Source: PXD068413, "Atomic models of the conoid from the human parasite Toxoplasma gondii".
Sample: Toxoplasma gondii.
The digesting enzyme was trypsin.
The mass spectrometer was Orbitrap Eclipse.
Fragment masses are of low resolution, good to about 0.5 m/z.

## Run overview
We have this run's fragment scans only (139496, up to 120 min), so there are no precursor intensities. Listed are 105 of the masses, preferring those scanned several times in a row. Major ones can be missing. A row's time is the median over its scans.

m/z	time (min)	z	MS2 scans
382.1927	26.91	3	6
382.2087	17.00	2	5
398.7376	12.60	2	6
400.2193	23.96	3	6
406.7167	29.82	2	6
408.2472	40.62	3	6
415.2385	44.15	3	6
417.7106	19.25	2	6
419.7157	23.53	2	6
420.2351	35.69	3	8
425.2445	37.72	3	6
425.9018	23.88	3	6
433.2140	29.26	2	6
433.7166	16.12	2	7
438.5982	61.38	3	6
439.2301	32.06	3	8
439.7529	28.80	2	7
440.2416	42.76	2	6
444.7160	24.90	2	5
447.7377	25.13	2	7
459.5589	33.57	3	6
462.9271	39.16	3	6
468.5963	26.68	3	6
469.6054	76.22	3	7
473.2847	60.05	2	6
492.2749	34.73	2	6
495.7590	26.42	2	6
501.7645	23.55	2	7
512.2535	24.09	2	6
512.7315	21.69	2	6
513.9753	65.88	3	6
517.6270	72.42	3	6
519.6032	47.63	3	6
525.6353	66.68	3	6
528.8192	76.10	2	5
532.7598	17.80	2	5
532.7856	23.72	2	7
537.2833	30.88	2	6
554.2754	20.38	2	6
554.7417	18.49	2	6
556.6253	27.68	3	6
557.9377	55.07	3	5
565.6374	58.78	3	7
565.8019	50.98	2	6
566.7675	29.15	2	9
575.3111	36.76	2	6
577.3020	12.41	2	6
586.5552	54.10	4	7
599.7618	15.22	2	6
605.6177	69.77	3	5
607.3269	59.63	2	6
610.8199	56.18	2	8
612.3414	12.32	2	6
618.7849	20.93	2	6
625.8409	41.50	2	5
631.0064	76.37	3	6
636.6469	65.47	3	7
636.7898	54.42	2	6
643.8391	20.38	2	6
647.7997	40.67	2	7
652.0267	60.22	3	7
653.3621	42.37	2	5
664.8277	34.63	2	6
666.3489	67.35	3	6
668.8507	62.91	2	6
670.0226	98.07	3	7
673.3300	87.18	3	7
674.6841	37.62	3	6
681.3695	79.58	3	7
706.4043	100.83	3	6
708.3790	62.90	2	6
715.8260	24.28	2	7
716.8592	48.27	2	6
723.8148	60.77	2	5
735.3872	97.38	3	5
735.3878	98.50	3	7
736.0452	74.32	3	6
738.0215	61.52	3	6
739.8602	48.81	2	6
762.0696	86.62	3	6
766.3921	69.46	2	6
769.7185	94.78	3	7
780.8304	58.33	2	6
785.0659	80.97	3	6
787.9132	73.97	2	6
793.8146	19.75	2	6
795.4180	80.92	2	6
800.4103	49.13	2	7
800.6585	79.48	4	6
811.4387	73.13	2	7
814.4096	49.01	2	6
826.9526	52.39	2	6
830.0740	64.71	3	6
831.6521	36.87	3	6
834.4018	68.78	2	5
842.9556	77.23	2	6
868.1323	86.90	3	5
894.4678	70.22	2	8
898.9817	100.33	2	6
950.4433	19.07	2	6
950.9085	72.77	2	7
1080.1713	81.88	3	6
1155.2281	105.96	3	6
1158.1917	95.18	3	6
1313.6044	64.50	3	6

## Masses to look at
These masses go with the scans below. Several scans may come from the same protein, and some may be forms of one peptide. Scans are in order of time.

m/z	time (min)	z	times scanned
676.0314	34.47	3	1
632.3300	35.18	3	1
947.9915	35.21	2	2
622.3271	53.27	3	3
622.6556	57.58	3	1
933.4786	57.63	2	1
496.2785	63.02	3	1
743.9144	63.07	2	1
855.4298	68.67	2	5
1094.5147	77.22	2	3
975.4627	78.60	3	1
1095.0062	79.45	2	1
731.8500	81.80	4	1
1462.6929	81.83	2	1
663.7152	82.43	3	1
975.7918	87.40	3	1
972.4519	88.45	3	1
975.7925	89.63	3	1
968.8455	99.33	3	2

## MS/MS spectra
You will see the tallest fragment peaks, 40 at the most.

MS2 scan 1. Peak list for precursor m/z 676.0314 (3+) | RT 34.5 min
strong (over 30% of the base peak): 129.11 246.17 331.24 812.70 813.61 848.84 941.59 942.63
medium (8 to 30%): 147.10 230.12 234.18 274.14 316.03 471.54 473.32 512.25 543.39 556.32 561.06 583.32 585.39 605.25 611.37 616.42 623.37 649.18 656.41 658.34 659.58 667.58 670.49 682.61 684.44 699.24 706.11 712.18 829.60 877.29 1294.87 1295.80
Peptide call: C[Carbamidomethyl]IKPNDTKKPLDWVPSK
Conf.: 0.99
Also possible: none
Protein: Myosin-A (O00934)
Annotation: 129.11 is y1-H2O, 147.10 is y1, 234.18 is y2, 246.17 is a2, 274.14 is b2, 331.24 is y3, 471.54 is y8++, 543.39 is b9++, 585.39 is a5 or y15+++, 616.42 is y5, 706.11 is b12++, 812.70 is y14++, 848.84 is b14++, 877.29 is y15++, 941.59 is y8, 942.63 is y8 13C

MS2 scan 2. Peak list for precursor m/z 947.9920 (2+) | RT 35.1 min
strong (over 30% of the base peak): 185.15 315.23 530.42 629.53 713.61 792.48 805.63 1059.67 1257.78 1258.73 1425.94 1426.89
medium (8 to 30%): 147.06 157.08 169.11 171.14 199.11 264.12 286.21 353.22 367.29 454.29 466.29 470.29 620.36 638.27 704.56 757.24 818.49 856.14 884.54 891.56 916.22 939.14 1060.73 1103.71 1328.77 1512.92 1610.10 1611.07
Peptide call: SPTPSPAPTPAVSTSTTPAK
Conf.: 0.99
Also possible: none
Protein: Rhoptry neck protein RON1 (RON1, A0A125YHF5)
Annotation: 147.06 is y1, 157.08 is a2, 185.15 is b2, 286.21 is b3, 315.23 is y3, 470.29 is b5, 530.42 is y11++, 620.36 is b7-H2O, 629.53 is y13++, 638.27 is b7, 704.56 is y15-H2O++, 713.61 is y15++, 757.24 is y16++, 792.48 is y8, 805.63 is y17++, 818.49 is b9-H2O, 856.14 is y18++, 891.56 is y9, 939.14 is prec-H2O++, 1059.67 is y11, 1060.73 is y11 13C, 1103.71 is b12, 1257.78 is y13, 1258.73 is y13 13C, 1328.77 is y14, 1425.94 is y15, 1426.89 is y15 13C, 1512.92 is y16, 1610.10 is y17, 1611.07 is y17 13C

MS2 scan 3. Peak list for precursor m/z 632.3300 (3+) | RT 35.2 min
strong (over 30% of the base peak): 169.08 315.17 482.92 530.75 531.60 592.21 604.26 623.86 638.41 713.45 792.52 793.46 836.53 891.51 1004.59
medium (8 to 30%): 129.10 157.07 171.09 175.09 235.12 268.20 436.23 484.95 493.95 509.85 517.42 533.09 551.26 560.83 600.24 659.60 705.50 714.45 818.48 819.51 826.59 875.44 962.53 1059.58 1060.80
Same neutral mass as scan 2, in a different charge state and at about the same time. The peaks in common include that scan's b7, y3, y8, y9, y11, y11++ and y15++.
Peptide call: SPTPSPAPTPAVSTSTTPAK
Conf.: 0.99
Also possible: none
Protein: Rhoptry neck protein RON1 (RON1, A0A125YHF5)
Annotation: 129.10 is y1-H2O, 268.20 is b3-H2O, 315.17 is y3, 493.95 is b11-H2O++, 517.42 is y5, 530.75 is y11++, 604.26 is y6, 638.41 is b7, 705.50 is y7, 713.45 is y15++, 792.52 is y8, 793.46 is y8 13C, 818.48 is b9-H2O, 819.51 is b9-NH3, 836.53 is b9, 891.51 is y9, 962.53 is y10, 1004.59 is b11, 1059.58 is y11

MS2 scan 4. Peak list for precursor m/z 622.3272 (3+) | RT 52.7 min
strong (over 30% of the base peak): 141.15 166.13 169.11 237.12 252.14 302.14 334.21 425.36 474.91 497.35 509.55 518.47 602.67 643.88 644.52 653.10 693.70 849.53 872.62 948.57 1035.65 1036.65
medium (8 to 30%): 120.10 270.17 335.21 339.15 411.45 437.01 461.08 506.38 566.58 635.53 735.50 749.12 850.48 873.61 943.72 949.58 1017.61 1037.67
Peptide call: RHLVDNNVSPATVQPAF
Conf.: 0.99
Also possible: none
Protein: Myosin-A (O00934)
Annotation: 120.10 is imm F, 166.13 is y1, 237.12 is y2, 334.21 is y3, 425.36 is b7++, 474.91 is b8++, 506.38 is b4, 518.47 is b9++, 602.67 is b11++, 643.88 is b12-H2O++, 653.10 is b12++, 735.50 is b6, 849.53 is b7, 948.57 is b8, 949.58 is b8 13C, 1017.61 is b9-H2O, 1035.65 is b9, 1036.65 is b9 13C

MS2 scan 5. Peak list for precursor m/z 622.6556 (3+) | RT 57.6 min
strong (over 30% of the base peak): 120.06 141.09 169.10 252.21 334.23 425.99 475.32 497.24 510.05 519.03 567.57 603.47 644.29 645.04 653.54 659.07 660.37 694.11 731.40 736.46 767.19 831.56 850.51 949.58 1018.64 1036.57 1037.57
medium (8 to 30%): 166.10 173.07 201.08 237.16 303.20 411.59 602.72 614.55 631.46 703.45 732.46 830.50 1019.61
Compared with scan 4, the neutral mass is about 0.99 Da heavier. The peaks in common include that scan's b8++, b11++, b12++, y1, y2 and y3.
Peptide call: RHLVDN[Deamidated]NVSPATVQPAF
Conf.: 0.75
Also possible: RHLVDNN[Deamidated]VSPATVQPAF (confidence 0.15)
The site of the modification is ambiguous.
Protein: Myosin-A (O00934)
Annotation for the leading candidate: 120.06 is imm F, 166.10 is y1, 237.16 is y2, 334.23 is y3, 425.99 is b7++, 475.32 is b8++, 519.03 is b9++, 567.57 is b10++, 602.72 is b11++, 614.55 is y12-H2O++, 653.54 is b12++, 694.11 is b13-H2O++, 736.46 is b6, 767.19 is b14++, 830.50 is y8, 850.51 is b7, 949.58 is b8, 1036.57 is b9, 1037.57 is b9 13C

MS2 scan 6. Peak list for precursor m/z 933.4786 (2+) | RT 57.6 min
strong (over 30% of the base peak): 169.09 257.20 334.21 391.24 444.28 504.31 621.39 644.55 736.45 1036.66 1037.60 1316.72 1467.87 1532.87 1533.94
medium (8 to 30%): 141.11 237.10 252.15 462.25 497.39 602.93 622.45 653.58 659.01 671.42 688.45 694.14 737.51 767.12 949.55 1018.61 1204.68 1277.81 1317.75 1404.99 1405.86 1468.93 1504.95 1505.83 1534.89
Against scan 4, the neutral mass is about 0.98 Da heavier. The peaks in common include that scan's b11++, b12++, y2 and y3.
Peptide call: RHLVDN[Deamidated]NVSPATVQPAF
Conf.: 0.90
Also possible: none
Protein: Myosin-A (O00934)
Annotation: 237.10 is y2, 334.21 is y3, 444.28 is y4-H2O, 462.25 is y4, 602.93 is b11++, 621.39 is b5, 622.45 is b5 13C, 653.58 is b12++, 736.45 is b6, 737.51 is b6 13C, 767.12 is b14++, 949.55 is b8, 1018.61 is b9-H2O, 1036.66 is b9, 1037.60 is b9 13C, 1204.68 is b11, 1277.81 is a12, 1404.99 is b13, 1405.86 is b13 13C, 1532.87 is b14, 1533.94 is b14 13C

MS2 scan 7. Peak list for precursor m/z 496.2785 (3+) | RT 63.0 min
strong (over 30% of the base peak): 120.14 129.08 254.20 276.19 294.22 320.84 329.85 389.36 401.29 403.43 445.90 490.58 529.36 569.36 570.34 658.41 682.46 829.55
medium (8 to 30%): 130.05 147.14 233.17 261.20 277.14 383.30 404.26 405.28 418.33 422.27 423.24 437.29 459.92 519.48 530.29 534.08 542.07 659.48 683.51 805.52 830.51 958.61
Peptide call: RPFKEFLFQFK
Conf.: 0.99
Also possible: none
Protein: Myosin-A (O00934)
Annotation: 120.14 is imm F, 129.08 is a1 or y1-H2O, 147.14 is y1, 254.20 is b2, 276.19 is y2-H2O, 294.22 is y2, 320.84 is b5-H2O++, 329.85 is b5++, 383.30 is b3-H2O, 401.29 is b3, 403.43 is b6++, 405.28 is y3-NH3, 422.27 is y3, 459.92 is b7++, 490.58 is prec-H2O+++, 529.36 is b4, 530.29 is b4 13C, 569.36 is y4, 570.34 is y4 13C, 658.41 is b5, 659.48 is b5 13C, 682.46 is y5, 683.51 is y5 13C, 805.52 is b6, 829.55 is y6, 830.51 is y6 13C, 958.61 is y7

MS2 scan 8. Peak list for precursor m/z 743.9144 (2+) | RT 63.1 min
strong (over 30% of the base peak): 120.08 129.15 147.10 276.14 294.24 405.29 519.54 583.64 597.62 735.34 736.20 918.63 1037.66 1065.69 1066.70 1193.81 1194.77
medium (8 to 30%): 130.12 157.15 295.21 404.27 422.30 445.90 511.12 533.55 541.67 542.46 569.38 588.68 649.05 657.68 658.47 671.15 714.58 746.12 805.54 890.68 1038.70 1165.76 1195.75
Same neutral mass as scan 7, at another charge and at about the same time. Recurring here: that scan's b5, b6, y1, y2, y3 and y4.
Peptide call: RPFKEFLFQFK
Conf.: 0.99
Also possible: none
Protein: Myosin-A (O00934)
Annotation: 120.08 is imm F, 129.15 is a1, 147.10 is y1, 276.14 is y2-H2O, 294.24 is y2, 404.27 is y3-H2O, 405.29 is y3-NH3, 422.30 is y3, 533.55 is b8++, 569.38 is y4, 597.62 is b9++, 658.47 is b5, 671.15 is b10++, 735.34 is prec-H2O++, 805.54 is b6, 918.63 is b7, 1065.69 is b8, 1066.70 is b8 13C, 1165.76 is a9, 1193.81 is b9, 1194.77 is b9 13C

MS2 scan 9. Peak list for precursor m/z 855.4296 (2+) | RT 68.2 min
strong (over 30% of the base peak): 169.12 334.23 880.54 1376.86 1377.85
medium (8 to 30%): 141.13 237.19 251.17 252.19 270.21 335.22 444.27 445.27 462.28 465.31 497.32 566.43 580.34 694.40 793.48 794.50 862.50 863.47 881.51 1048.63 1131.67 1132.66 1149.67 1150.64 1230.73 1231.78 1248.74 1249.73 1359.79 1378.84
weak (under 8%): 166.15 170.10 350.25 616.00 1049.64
Against scan 6, the neutral mass is about 156.10 Da lighter. Shared peaks include scan 6's y2, y3 and y4. Moved by the same mass: that scan's b5 to 465.31 (b4 here), b6 to 580.34 (b5 here), b8 to 793.48 (b7 here), b9 to 880.54 (b8 here), b11 to 1048.63 (b10 here).
Peptide call: HLVDN[Deamidated]NVSPATVQPAF
Conf.: 0.95
Also possible: none
Protein: Myosin-A (O00934)
Annotation: 166.15 is y1, 237.19 is y2, 251.17 is b2, 334.23 is y3, 350.25 is b3, 444.27 is y4-H2O, 462.28 is y4, 465.31 is b4, 580.34 is b5, 616.00 is b12-H2O++, 694.40 is b6, 793.48 is b7, 794.50 is b7 13C, 862.50 is b8-H2O, 880.54 is b8, 881.51 is b8 13C, 1048.63 is b10, 1049.64 is b10 13C, 1131.67 is b11-H2O, 1149.67 is b11, 1150.64 is b11 13C, 1230.73 is b12-H2O, 1231.78 is b12-H2O 13C, 1248.74 is b12, 1249.73 is b12 13C, 1359.79 is b13-NH3, 1376.86 is b13, 1377.85 is b13 13C

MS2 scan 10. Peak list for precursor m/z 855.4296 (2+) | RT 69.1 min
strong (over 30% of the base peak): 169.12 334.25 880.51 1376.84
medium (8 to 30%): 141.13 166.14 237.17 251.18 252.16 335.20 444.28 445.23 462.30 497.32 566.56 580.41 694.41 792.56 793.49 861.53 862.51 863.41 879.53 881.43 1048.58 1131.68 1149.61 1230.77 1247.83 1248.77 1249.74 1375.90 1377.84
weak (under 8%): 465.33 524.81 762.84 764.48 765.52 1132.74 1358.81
The same precursor as scan 9. The peaks in common include that scan's b10, b11, b12, b13, y1, y2, y3 and y4.
Peptide call: HLVDN[Deamidated]NVSPATVQPAF
Conf.: 0.95
Also possible: none
Protein: Myosin-A (O00934)
Annotation: 166.14 is y1, 237.17 is y2, 251.18 is b2, 334.25 is y3, 444.28 is y4-H2O, 462.30 is y4, 465.33 is b4, 524.81 is b10++, 580.41 is b5, 694.41 is b6, 793.49 is b7, 862.51 is b8-H2O, 880.51 is b8, 881.43 is b8 13C, 1048.58 is b10, 1131.68 is b11-H2O, 1149.61 is b11, 1230.77 is b12-H2O, 1248.77 is b12, 1249.74 is b12 13C, 1358.81 is b13-H2O, 1376.84 is b13, 1377.84 is b13 13C

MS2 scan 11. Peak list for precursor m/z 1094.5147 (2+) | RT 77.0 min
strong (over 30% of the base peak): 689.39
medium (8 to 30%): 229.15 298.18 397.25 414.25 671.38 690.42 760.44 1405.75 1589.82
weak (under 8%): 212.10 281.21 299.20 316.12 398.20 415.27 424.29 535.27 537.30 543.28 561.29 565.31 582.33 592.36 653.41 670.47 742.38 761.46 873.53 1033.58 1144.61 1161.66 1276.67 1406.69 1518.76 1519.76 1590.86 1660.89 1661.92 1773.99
Peptide call: NNSVLAALEDQC[Carbamidomethyl]LAPGGSDEK
Conf.: 0.99
Also possible: none
Protein: Myosin-A (O00934)
Annotation: 212.10 is b2-NH3, 229.15 is b2, 298.18 is b3-H2O, 316.12 is b3, 397.25 is b4-H2O, 415.27 is b4, 535.27 is y5, 582.33 is b6-NH3, 592.36 is y6, 653.41 is b7-NH3, 670.47 is b7, 671.38 is y7-H2O, 689.39 is y7, 690.42 is y7 13C, 742.38 is y8-H2O, 760.44 is y8, 761.46 is y8 13C, 873.53 is y9, 1033.58 is y10, 1144.61 is y11-NH3, 1161.66 is y11, 1276.67 is y12, 1405.75 is y13, 1406.69 is y13 13C, 1518.76 is y14, 1519.76 is y14 13C, 1589.82 is y15, 1590.86 is y15 13C, 1660.89 is y16, 1661.92 is y16 13C, 1773.99 is y17

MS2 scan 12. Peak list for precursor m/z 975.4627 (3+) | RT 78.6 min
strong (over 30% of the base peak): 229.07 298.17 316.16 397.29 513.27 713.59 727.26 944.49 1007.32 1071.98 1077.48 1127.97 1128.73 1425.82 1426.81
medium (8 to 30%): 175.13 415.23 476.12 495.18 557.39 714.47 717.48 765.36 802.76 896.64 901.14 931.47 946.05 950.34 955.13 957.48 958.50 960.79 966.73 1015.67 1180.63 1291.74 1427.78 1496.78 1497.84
Against scan 11, this peptide measures about 736.35 Da heavier. The peaks in common include that scan's b2, b3 and b4. Shifted by that mass: scan 11's y7 to 1425.82 (y13 here), y8 to 1496.78 (y14 here).
Peptide call: NNSVLAALEDQC[Carbamidomethyl]LAPGGSDEKFLSTC[Carbamidomethyl]K
Conf.: 0.90
Also possible: none
Protein: Myosin-A (O00934)
Annotation: 229.07 is b2, 298.17 is b3-H2O, 316.16 is b3, 397.29 is b4-H2O, 415.23 is b4, 476.12 is y13+++, 495.18 is y4, 713.59 is y13++, 765.36 is b8-H2O, 1007.32 is y18++, 1127.97 is y20++, 1425.82 is y13, 1496.78 is y14, 1497.84 is y14 13C

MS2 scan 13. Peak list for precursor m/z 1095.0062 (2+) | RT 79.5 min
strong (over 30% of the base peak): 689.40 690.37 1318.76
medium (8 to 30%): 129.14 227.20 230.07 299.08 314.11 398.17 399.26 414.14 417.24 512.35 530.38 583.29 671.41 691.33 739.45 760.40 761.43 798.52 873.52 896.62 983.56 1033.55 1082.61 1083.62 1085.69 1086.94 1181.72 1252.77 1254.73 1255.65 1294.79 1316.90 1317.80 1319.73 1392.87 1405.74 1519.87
Against scan 11, the neutral mass is about 0.98 Da heavier. Recurring here: that scan's y7, y8, y9, y10 and y13.
Peptide call: NN[Deamidated]SVLAALEDQC[Carbamidomethyl]LAPGGSDEK
Conf.: 0.75
Also possible: N[Deamidated]NSVLAALEDQC[Carbamidomethyl]LAPGGSDEK (confidence 0.10)
The site of the modification is ambiguous.
Protein: Myosin-A (O00934)
Annotation for the leading candidate: 129.14 is y1-H2O, 230.07 is b2, 299.08 is b3-H2O, 398.17 is b4-H2O, 512.35 is b5-NH3, 583.29 is b6-NH3, 671.41 is b7, 689.40 is y7, 690.37 is y7 13C, 760.40 is y8, 761.43 is y8 13C, 873.52 is y9, 896.62 is b9-NH3, 1033.55 is y10, 1405.74 is y13

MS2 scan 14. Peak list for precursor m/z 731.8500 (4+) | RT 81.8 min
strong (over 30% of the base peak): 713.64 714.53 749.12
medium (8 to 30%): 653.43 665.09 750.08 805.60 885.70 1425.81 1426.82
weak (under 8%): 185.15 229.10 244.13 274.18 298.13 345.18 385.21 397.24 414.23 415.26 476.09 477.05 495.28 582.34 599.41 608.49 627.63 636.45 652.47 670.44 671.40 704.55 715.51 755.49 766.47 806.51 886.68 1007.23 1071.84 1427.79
The same neutral mass as scan 12, in a different charge state, but 3 min later. Recurring here: scan 12's b2, b4, y4, y13, y13++ and y18++.
Peptide call: NNSVLAALEDQC[Carbamidomethyl]LAPGGSDEKFLSTC[Carbamidomethyl]K
Conf.: 0.99
Also possible: none
Protein: Myosin-A (O00934)
Annotation: 229.10 is b2, 298.13 is b3-H2O, 397.24 is b4-H2O, 415.26 is b4, 495.28 is y4, 582.34 is b6-NH3, 599.41 is b6, 608.49 is y5, 636.45 is y11++, 652.47 is b7-H2O, 653.43 is b7-NH3, 665.09 is y12++, 670.44 is b7, 704.55 is y13-H2O++, 713.64 is y13++, 749.12 is y14++, 755.49 is y6, 766.47 is b8-NH3, 805.60 is y15++, 885.70 is y16++, 1007.23 is y18++, 1071.84 is y19++, 1425.81 is y13, 1426.82 is y13 13C

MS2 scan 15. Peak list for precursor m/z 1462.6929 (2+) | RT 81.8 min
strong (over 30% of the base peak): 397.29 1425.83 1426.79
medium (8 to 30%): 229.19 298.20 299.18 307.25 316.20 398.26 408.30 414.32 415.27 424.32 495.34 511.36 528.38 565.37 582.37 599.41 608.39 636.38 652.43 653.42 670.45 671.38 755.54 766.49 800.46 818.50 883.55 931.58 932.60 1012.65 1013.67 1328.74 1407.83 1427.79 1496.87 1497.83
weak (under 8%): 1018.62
Same neutral mass as scan 14, at another charge and at about the same time. Shared peaks include that scan's b2, b4, b6, b7, y4, y5 and y13.
Peptide call: NNSVLAALEDQC[Carbamidomethyl]LAPGGSDEKFLSTC[Carbamidomethyl]K
Conf.: 0.99
Also possible: none
Protein: Myosin-A (O00934)
Annotation: 229.19 is b2, 298.20 is b3-H2O, 307.25 is y2, 316.20 is b3, 397.29 is b4-H2O, 408.30 is y3, 415.27 is b4, 495.34 is y4, 511.36 is b5-NH3, 528.38 is b5, 582.37 is b6-NH3, 599.41 is b6, 608.39 is y5, 652.43 is b7-H2O, 653.42 is b7-NH3, 670.45 is b7, 755.54 is y6 or a8, 766.49 is b8-NH3, 883.55 is y7, 1012.65 is y8, 1013.67 is y8 13C, 1328.74 is y12, 1407.83 is y13-H2O, 1425.83 is y13, 1426.79 is y13 13C, 1496.87 is y14, 1497.83 is y14 13C

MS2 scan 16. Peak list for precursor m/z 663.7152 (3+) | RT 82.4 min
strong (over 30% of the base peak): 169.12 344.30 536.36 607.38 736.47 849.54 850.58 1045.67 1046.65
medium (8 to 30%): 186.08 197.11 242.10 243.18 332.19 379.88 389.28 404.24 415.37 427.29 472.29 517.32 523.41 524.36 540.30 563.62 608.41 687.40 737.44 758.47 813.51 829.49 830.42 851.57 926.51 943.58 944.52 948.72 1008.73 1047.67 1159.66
Peptide call: unknown

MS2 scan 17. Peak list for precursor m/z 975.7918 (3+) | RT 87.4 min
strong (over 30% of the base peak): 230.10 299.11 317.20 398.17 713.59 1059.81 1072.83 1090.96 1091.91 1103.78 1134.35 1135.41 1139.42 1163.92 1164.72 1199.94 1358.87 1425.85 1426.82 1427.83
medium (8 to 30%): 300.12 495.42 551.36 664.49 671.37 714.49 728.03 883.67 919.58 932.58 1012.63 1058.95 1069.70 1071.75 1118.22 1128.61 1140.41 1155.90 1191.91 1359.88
Compared with scan 15, the neutral mass is about 0.98 Da heavier. Shared peaks include scan 15's y4, y7, y8 and y13.
Peptide call: NN[Deamidated]SVLAALEDQC[Carbamidomethyl]LAPGGSDEKFLSTC[Carbamidomethyl]K
Conf.: 0.55
Also possible: N[Deamidated]NSVLAALEDQC[Carbamidomethyl]LAPGGSDEKFLSTC[Carbamidomethyl]K (confidence 0.35)
The site of the modification is ambiguous.
Protein: Myosin-A (O00934)
Annotation for the leading candidate: 230.10 is b2, 299.11 is b3-H2O, 317.20 is b3, 398.17 is b4-H2O, 495.42 is y4, 671.37 is b7, 713.59 is y13++, 883.67 is y7, 1012.63 is y8, 1071.75 is y19++, 1163.92 is y21++, 1425.85 is y13, 1426.82 is y13 13C

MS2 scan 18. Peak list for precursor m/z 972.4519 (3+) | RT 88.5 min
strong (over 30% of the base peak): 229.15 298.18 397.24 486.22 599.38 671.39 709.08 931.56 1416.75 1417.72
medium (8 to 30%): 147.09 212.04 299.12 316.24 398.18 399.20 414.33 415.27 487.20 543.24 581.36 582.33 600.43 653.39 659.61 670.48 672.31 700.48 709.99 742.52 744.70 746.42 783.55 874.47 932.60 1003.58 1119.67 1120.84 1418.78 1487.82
Against scan 12, the neutral mass is about 9.03 Da lighter. The peaks in common include scan 12's b2, b3 and b4. Shifted by that mass, divided by the ion's charge: scan 12's y4 to 486.22, y13 to 1416.75, y13++ to 709.08, y14 to 1487.82.
Peptide call: NNSVLAALEDQC[Carbamidomethyl]LAPGGSDEKFLSTC[Trioxidation]K
Conf.: 0.80
Also possible: none
Protein: Myosin-A (O00934), if the peptide is right
Annotation: 147.09 is y1, 229.15 is b2, 298.18 is y2, 316.24 is b3, 397.24 is b4-H2O, 399.20 is y3, 415.27 is b4, 486.22 is y4, 487.20 is y4 13C, 581.36 is b6-H2O or y5-H2O, 582.33 is b6-NH3 or y5-NH3, 599.38 is y5 or b6, 653.39 is b7-NH3, 670.48 is b7, 709.08 is y13++, 744.70 is y14++, 746.42 is y6, 783.55 is b8, 874.47 is y7, 1003.58 is y8, 1416.75 is y13, 1417.72 is y13 13C, 1487.82 is y14

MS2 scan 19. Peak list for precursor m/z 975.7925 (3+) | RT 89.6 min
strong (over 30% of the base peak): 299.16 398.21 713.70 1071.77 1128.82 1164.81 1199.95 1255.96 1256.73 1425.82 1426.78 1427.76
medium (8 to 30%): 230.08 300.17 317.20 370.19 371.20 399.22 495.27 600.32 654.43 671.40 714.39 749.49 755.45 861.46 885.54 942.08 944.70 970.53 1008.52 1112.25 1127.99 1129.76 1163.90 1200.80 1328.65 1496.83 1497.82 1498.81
Compared with scan 15, the neutral mass is about 0.98 Da heavier. Shared peaks include that scan's y4, y12, y13 and y14.
Peptide call: NN[Deamidated]SVLAALEDQC[Carbamidomethyl]LAPGGSDEKFLSTC[Carbamidomethyl]K
Conf.: 0.70
Also possible: N[Deamidated]NSVLAALEDQC[Carbamidomethyl]LAPGGSDEKFLSTC[Carbamidomethyl]K (confidence 0.30)
The site of the modification is ambiguous.
Protein: Myosin-A (O00934)
Annotation for the leading candidate: 230.08 is b2, 299.16 is b3-H2O, 317.20 is b3, 398.21 is b4-H2O, 495.27 is y4, 600.32 is b6, 654.43 is b7-NH3, 671.40 is b7, 713.70 is y13++, 755.45 is y6, 885.54 is y16++ or a9, 1071.77 is y19++, 1127.99 is y20++, 1163.90 is y21++, 1255.96 is y23++, 1328.65 is y12, 1425.82 is y13, 1426.78 is y13 13C, 1496.83 is y14, 1497.82 is y14 13C

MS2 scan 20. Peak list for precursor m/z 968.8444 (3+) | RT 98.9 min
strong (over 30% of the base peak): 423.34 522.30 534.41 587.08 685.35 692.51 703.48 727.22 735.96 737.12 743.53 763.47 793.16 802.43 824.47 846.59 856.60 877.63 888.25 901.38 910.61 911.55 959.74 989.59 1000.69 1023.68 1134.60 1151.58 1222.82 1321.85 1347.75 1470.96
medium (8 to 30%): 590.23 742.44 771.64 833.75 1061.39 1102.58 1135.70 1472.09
Peptide call: AEIM[Oxidation]EIVQQSKNPVVAQLFAGIVM[Oxidation]EK
Conf.: 0.99
Also possible: none
Protein: Myosin-A (O00934)
Annotation: 423.34 is y3, 522.30 is y4, 590.23 is b5, 692.51 is y6, 703.48 is b6, 763.47 is y7, 802.43 is b7, 877.63 is b16++, 910.61 is y8, 911.55 is y8 13C, 1023.68 is y9, 1222.82 is y11, 1321.85 is y12

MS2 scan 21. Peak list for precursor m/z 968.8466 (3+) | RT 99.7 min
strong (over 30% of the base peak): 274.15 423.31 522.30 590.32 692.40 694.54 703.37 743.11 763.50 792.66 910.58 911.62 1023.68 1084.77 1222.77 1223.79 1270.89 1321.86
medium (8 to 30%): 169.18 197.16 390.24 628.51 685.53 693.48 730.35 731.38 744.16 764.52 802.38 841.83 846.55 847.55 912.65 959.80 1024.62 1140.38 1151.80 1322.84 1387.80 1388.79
The same precursor as scan 20. The peaks in common include that scan's y3, y4, y6, y7, y8, y9, y11 and y12.
Peptide call: AEIM[Oxidation]EIVQQSKNPVVAQLFAGIVM[Oxidation]EK
Conf.: 0.99
Also possible: none
Protein: Myosin-A (O00934)
Annotation: 423.31 is y3, 522.30 is y4, 590.32 is b5, 685.53 is b12-H2O++ or b6-H2O, 692.40 is y6, 693.48 is y6 13C, 694.54 is b12++, 703.37 is b6, 743.11 is b13++, 763.50 is y7, 764.52 is y7 13C, 792.66 is b14++, 802.38 is b7, 841.83 is b15++, 910.58 is y8, 911.62 is y8 13C, 1023.68 is y9, 1024.62 is y9 13C, 1151.80 is y10, 1222.77 is y11, 1223.79 is y11 13C, 1321.86 is y12, 1322.84 is y12 13C, 1387.80 is b12, 1388.79 is b12 13C

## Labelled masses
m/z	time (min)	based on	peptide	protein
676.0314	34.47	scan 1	C[Carbamidomethyl]IKPNDTKKPLDWVPSK	Myosin-A (O00934)
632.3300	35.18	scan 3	SPTPSPAPTPAVSTSTTPAK	RON1
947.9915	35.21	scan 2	SPTPSPAPTPAVSTSTTPAK	RON1
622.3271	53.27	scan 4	RHLVDNNVSPATVQPAF	Myosin-A (O00934)
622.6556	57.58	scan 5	RHLVDN[Deamidated]NVSPATVQPAF (site uncertain)	Myosin-A (O00934)
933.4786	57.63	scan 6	RHLVDN[Deamidated]NVSPATVQPAF	Myosin-A (O00934)
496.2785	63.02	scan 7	RPFKEFLFQFK	Myosin-A (O00934)
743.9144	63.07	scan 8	RPFKEFLFQFK	Myosin-A (O00934)
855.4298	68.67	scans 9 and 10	HLVDN[Deamidated]NVSPATVQPAF	Myosin-A (O00934)
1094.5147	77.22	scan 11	NNSVLAALEDQC[Carbamidomethyl]LAPGGSDEK	Myosin-A (O00934)
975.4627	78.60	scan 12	NNSVLAALEDQC[Carbamidomethyl]LAPGGSDEKFLSTC[Carbamidomethyl]K	Myosin-A (O00934)
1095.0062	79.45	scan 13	NN[Deamidated]SVLAALEDQC[Carbamidomethyl]LAPGGSDEK (site uncertain)	Myosin-A (O00934)
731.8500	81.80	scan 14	NNSVLAALEDQC[Carbamidomethyl]LAPGGSDEKFLSTC[Carbamidomethyl]K	Myosin-A (O00934)
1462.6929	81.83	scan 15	NNSVLAALEDQC[Carbamidomethyl]LAPGGSDEKFLSTC[Carbamidomethyl]K	Myosin-A (O00934)
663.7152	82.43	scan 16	not assigned	-
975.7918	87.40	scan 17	NN[Deamidated]SVLAALEDQC[Carbamidomethyl]LAPGGSDEKFLSTC[Carbamidomethyl]K (site uncertain)	Myosin-A (O00934)
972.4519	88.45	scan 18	NNSVLAALEDQC[Carbamidomethyl]LAPGGSDEKFLSTC[Trioxidation]K (uncertain)	Myosin-A (O00934), if the peptide is right
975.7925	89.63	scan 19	NN[Deamidated]SVLAALEDQC[Carbamidomethyl]LAPGGSDEKFLSTC[Carbamidomethyl]K (site uncertain)	Myosin-A (O00934)
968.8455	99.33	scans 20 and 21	AEIM[Oxidation]EIVQQSKNPVVAQLFAGIVM[Oxidation]EK	Myosin-A (O00934)

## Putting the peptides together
- Scans 1, 4, 5, 6, 7, 8, 9, 10, 11, 12, 13, 14, 15, 17, 19, 20 and 21: 7 peptides of Myosin-A (O00934). These scans cover residues 537-563, 609-634, 668-684, 709-719 and 815-831 of its 831 residues. Scan 18 may belong here too.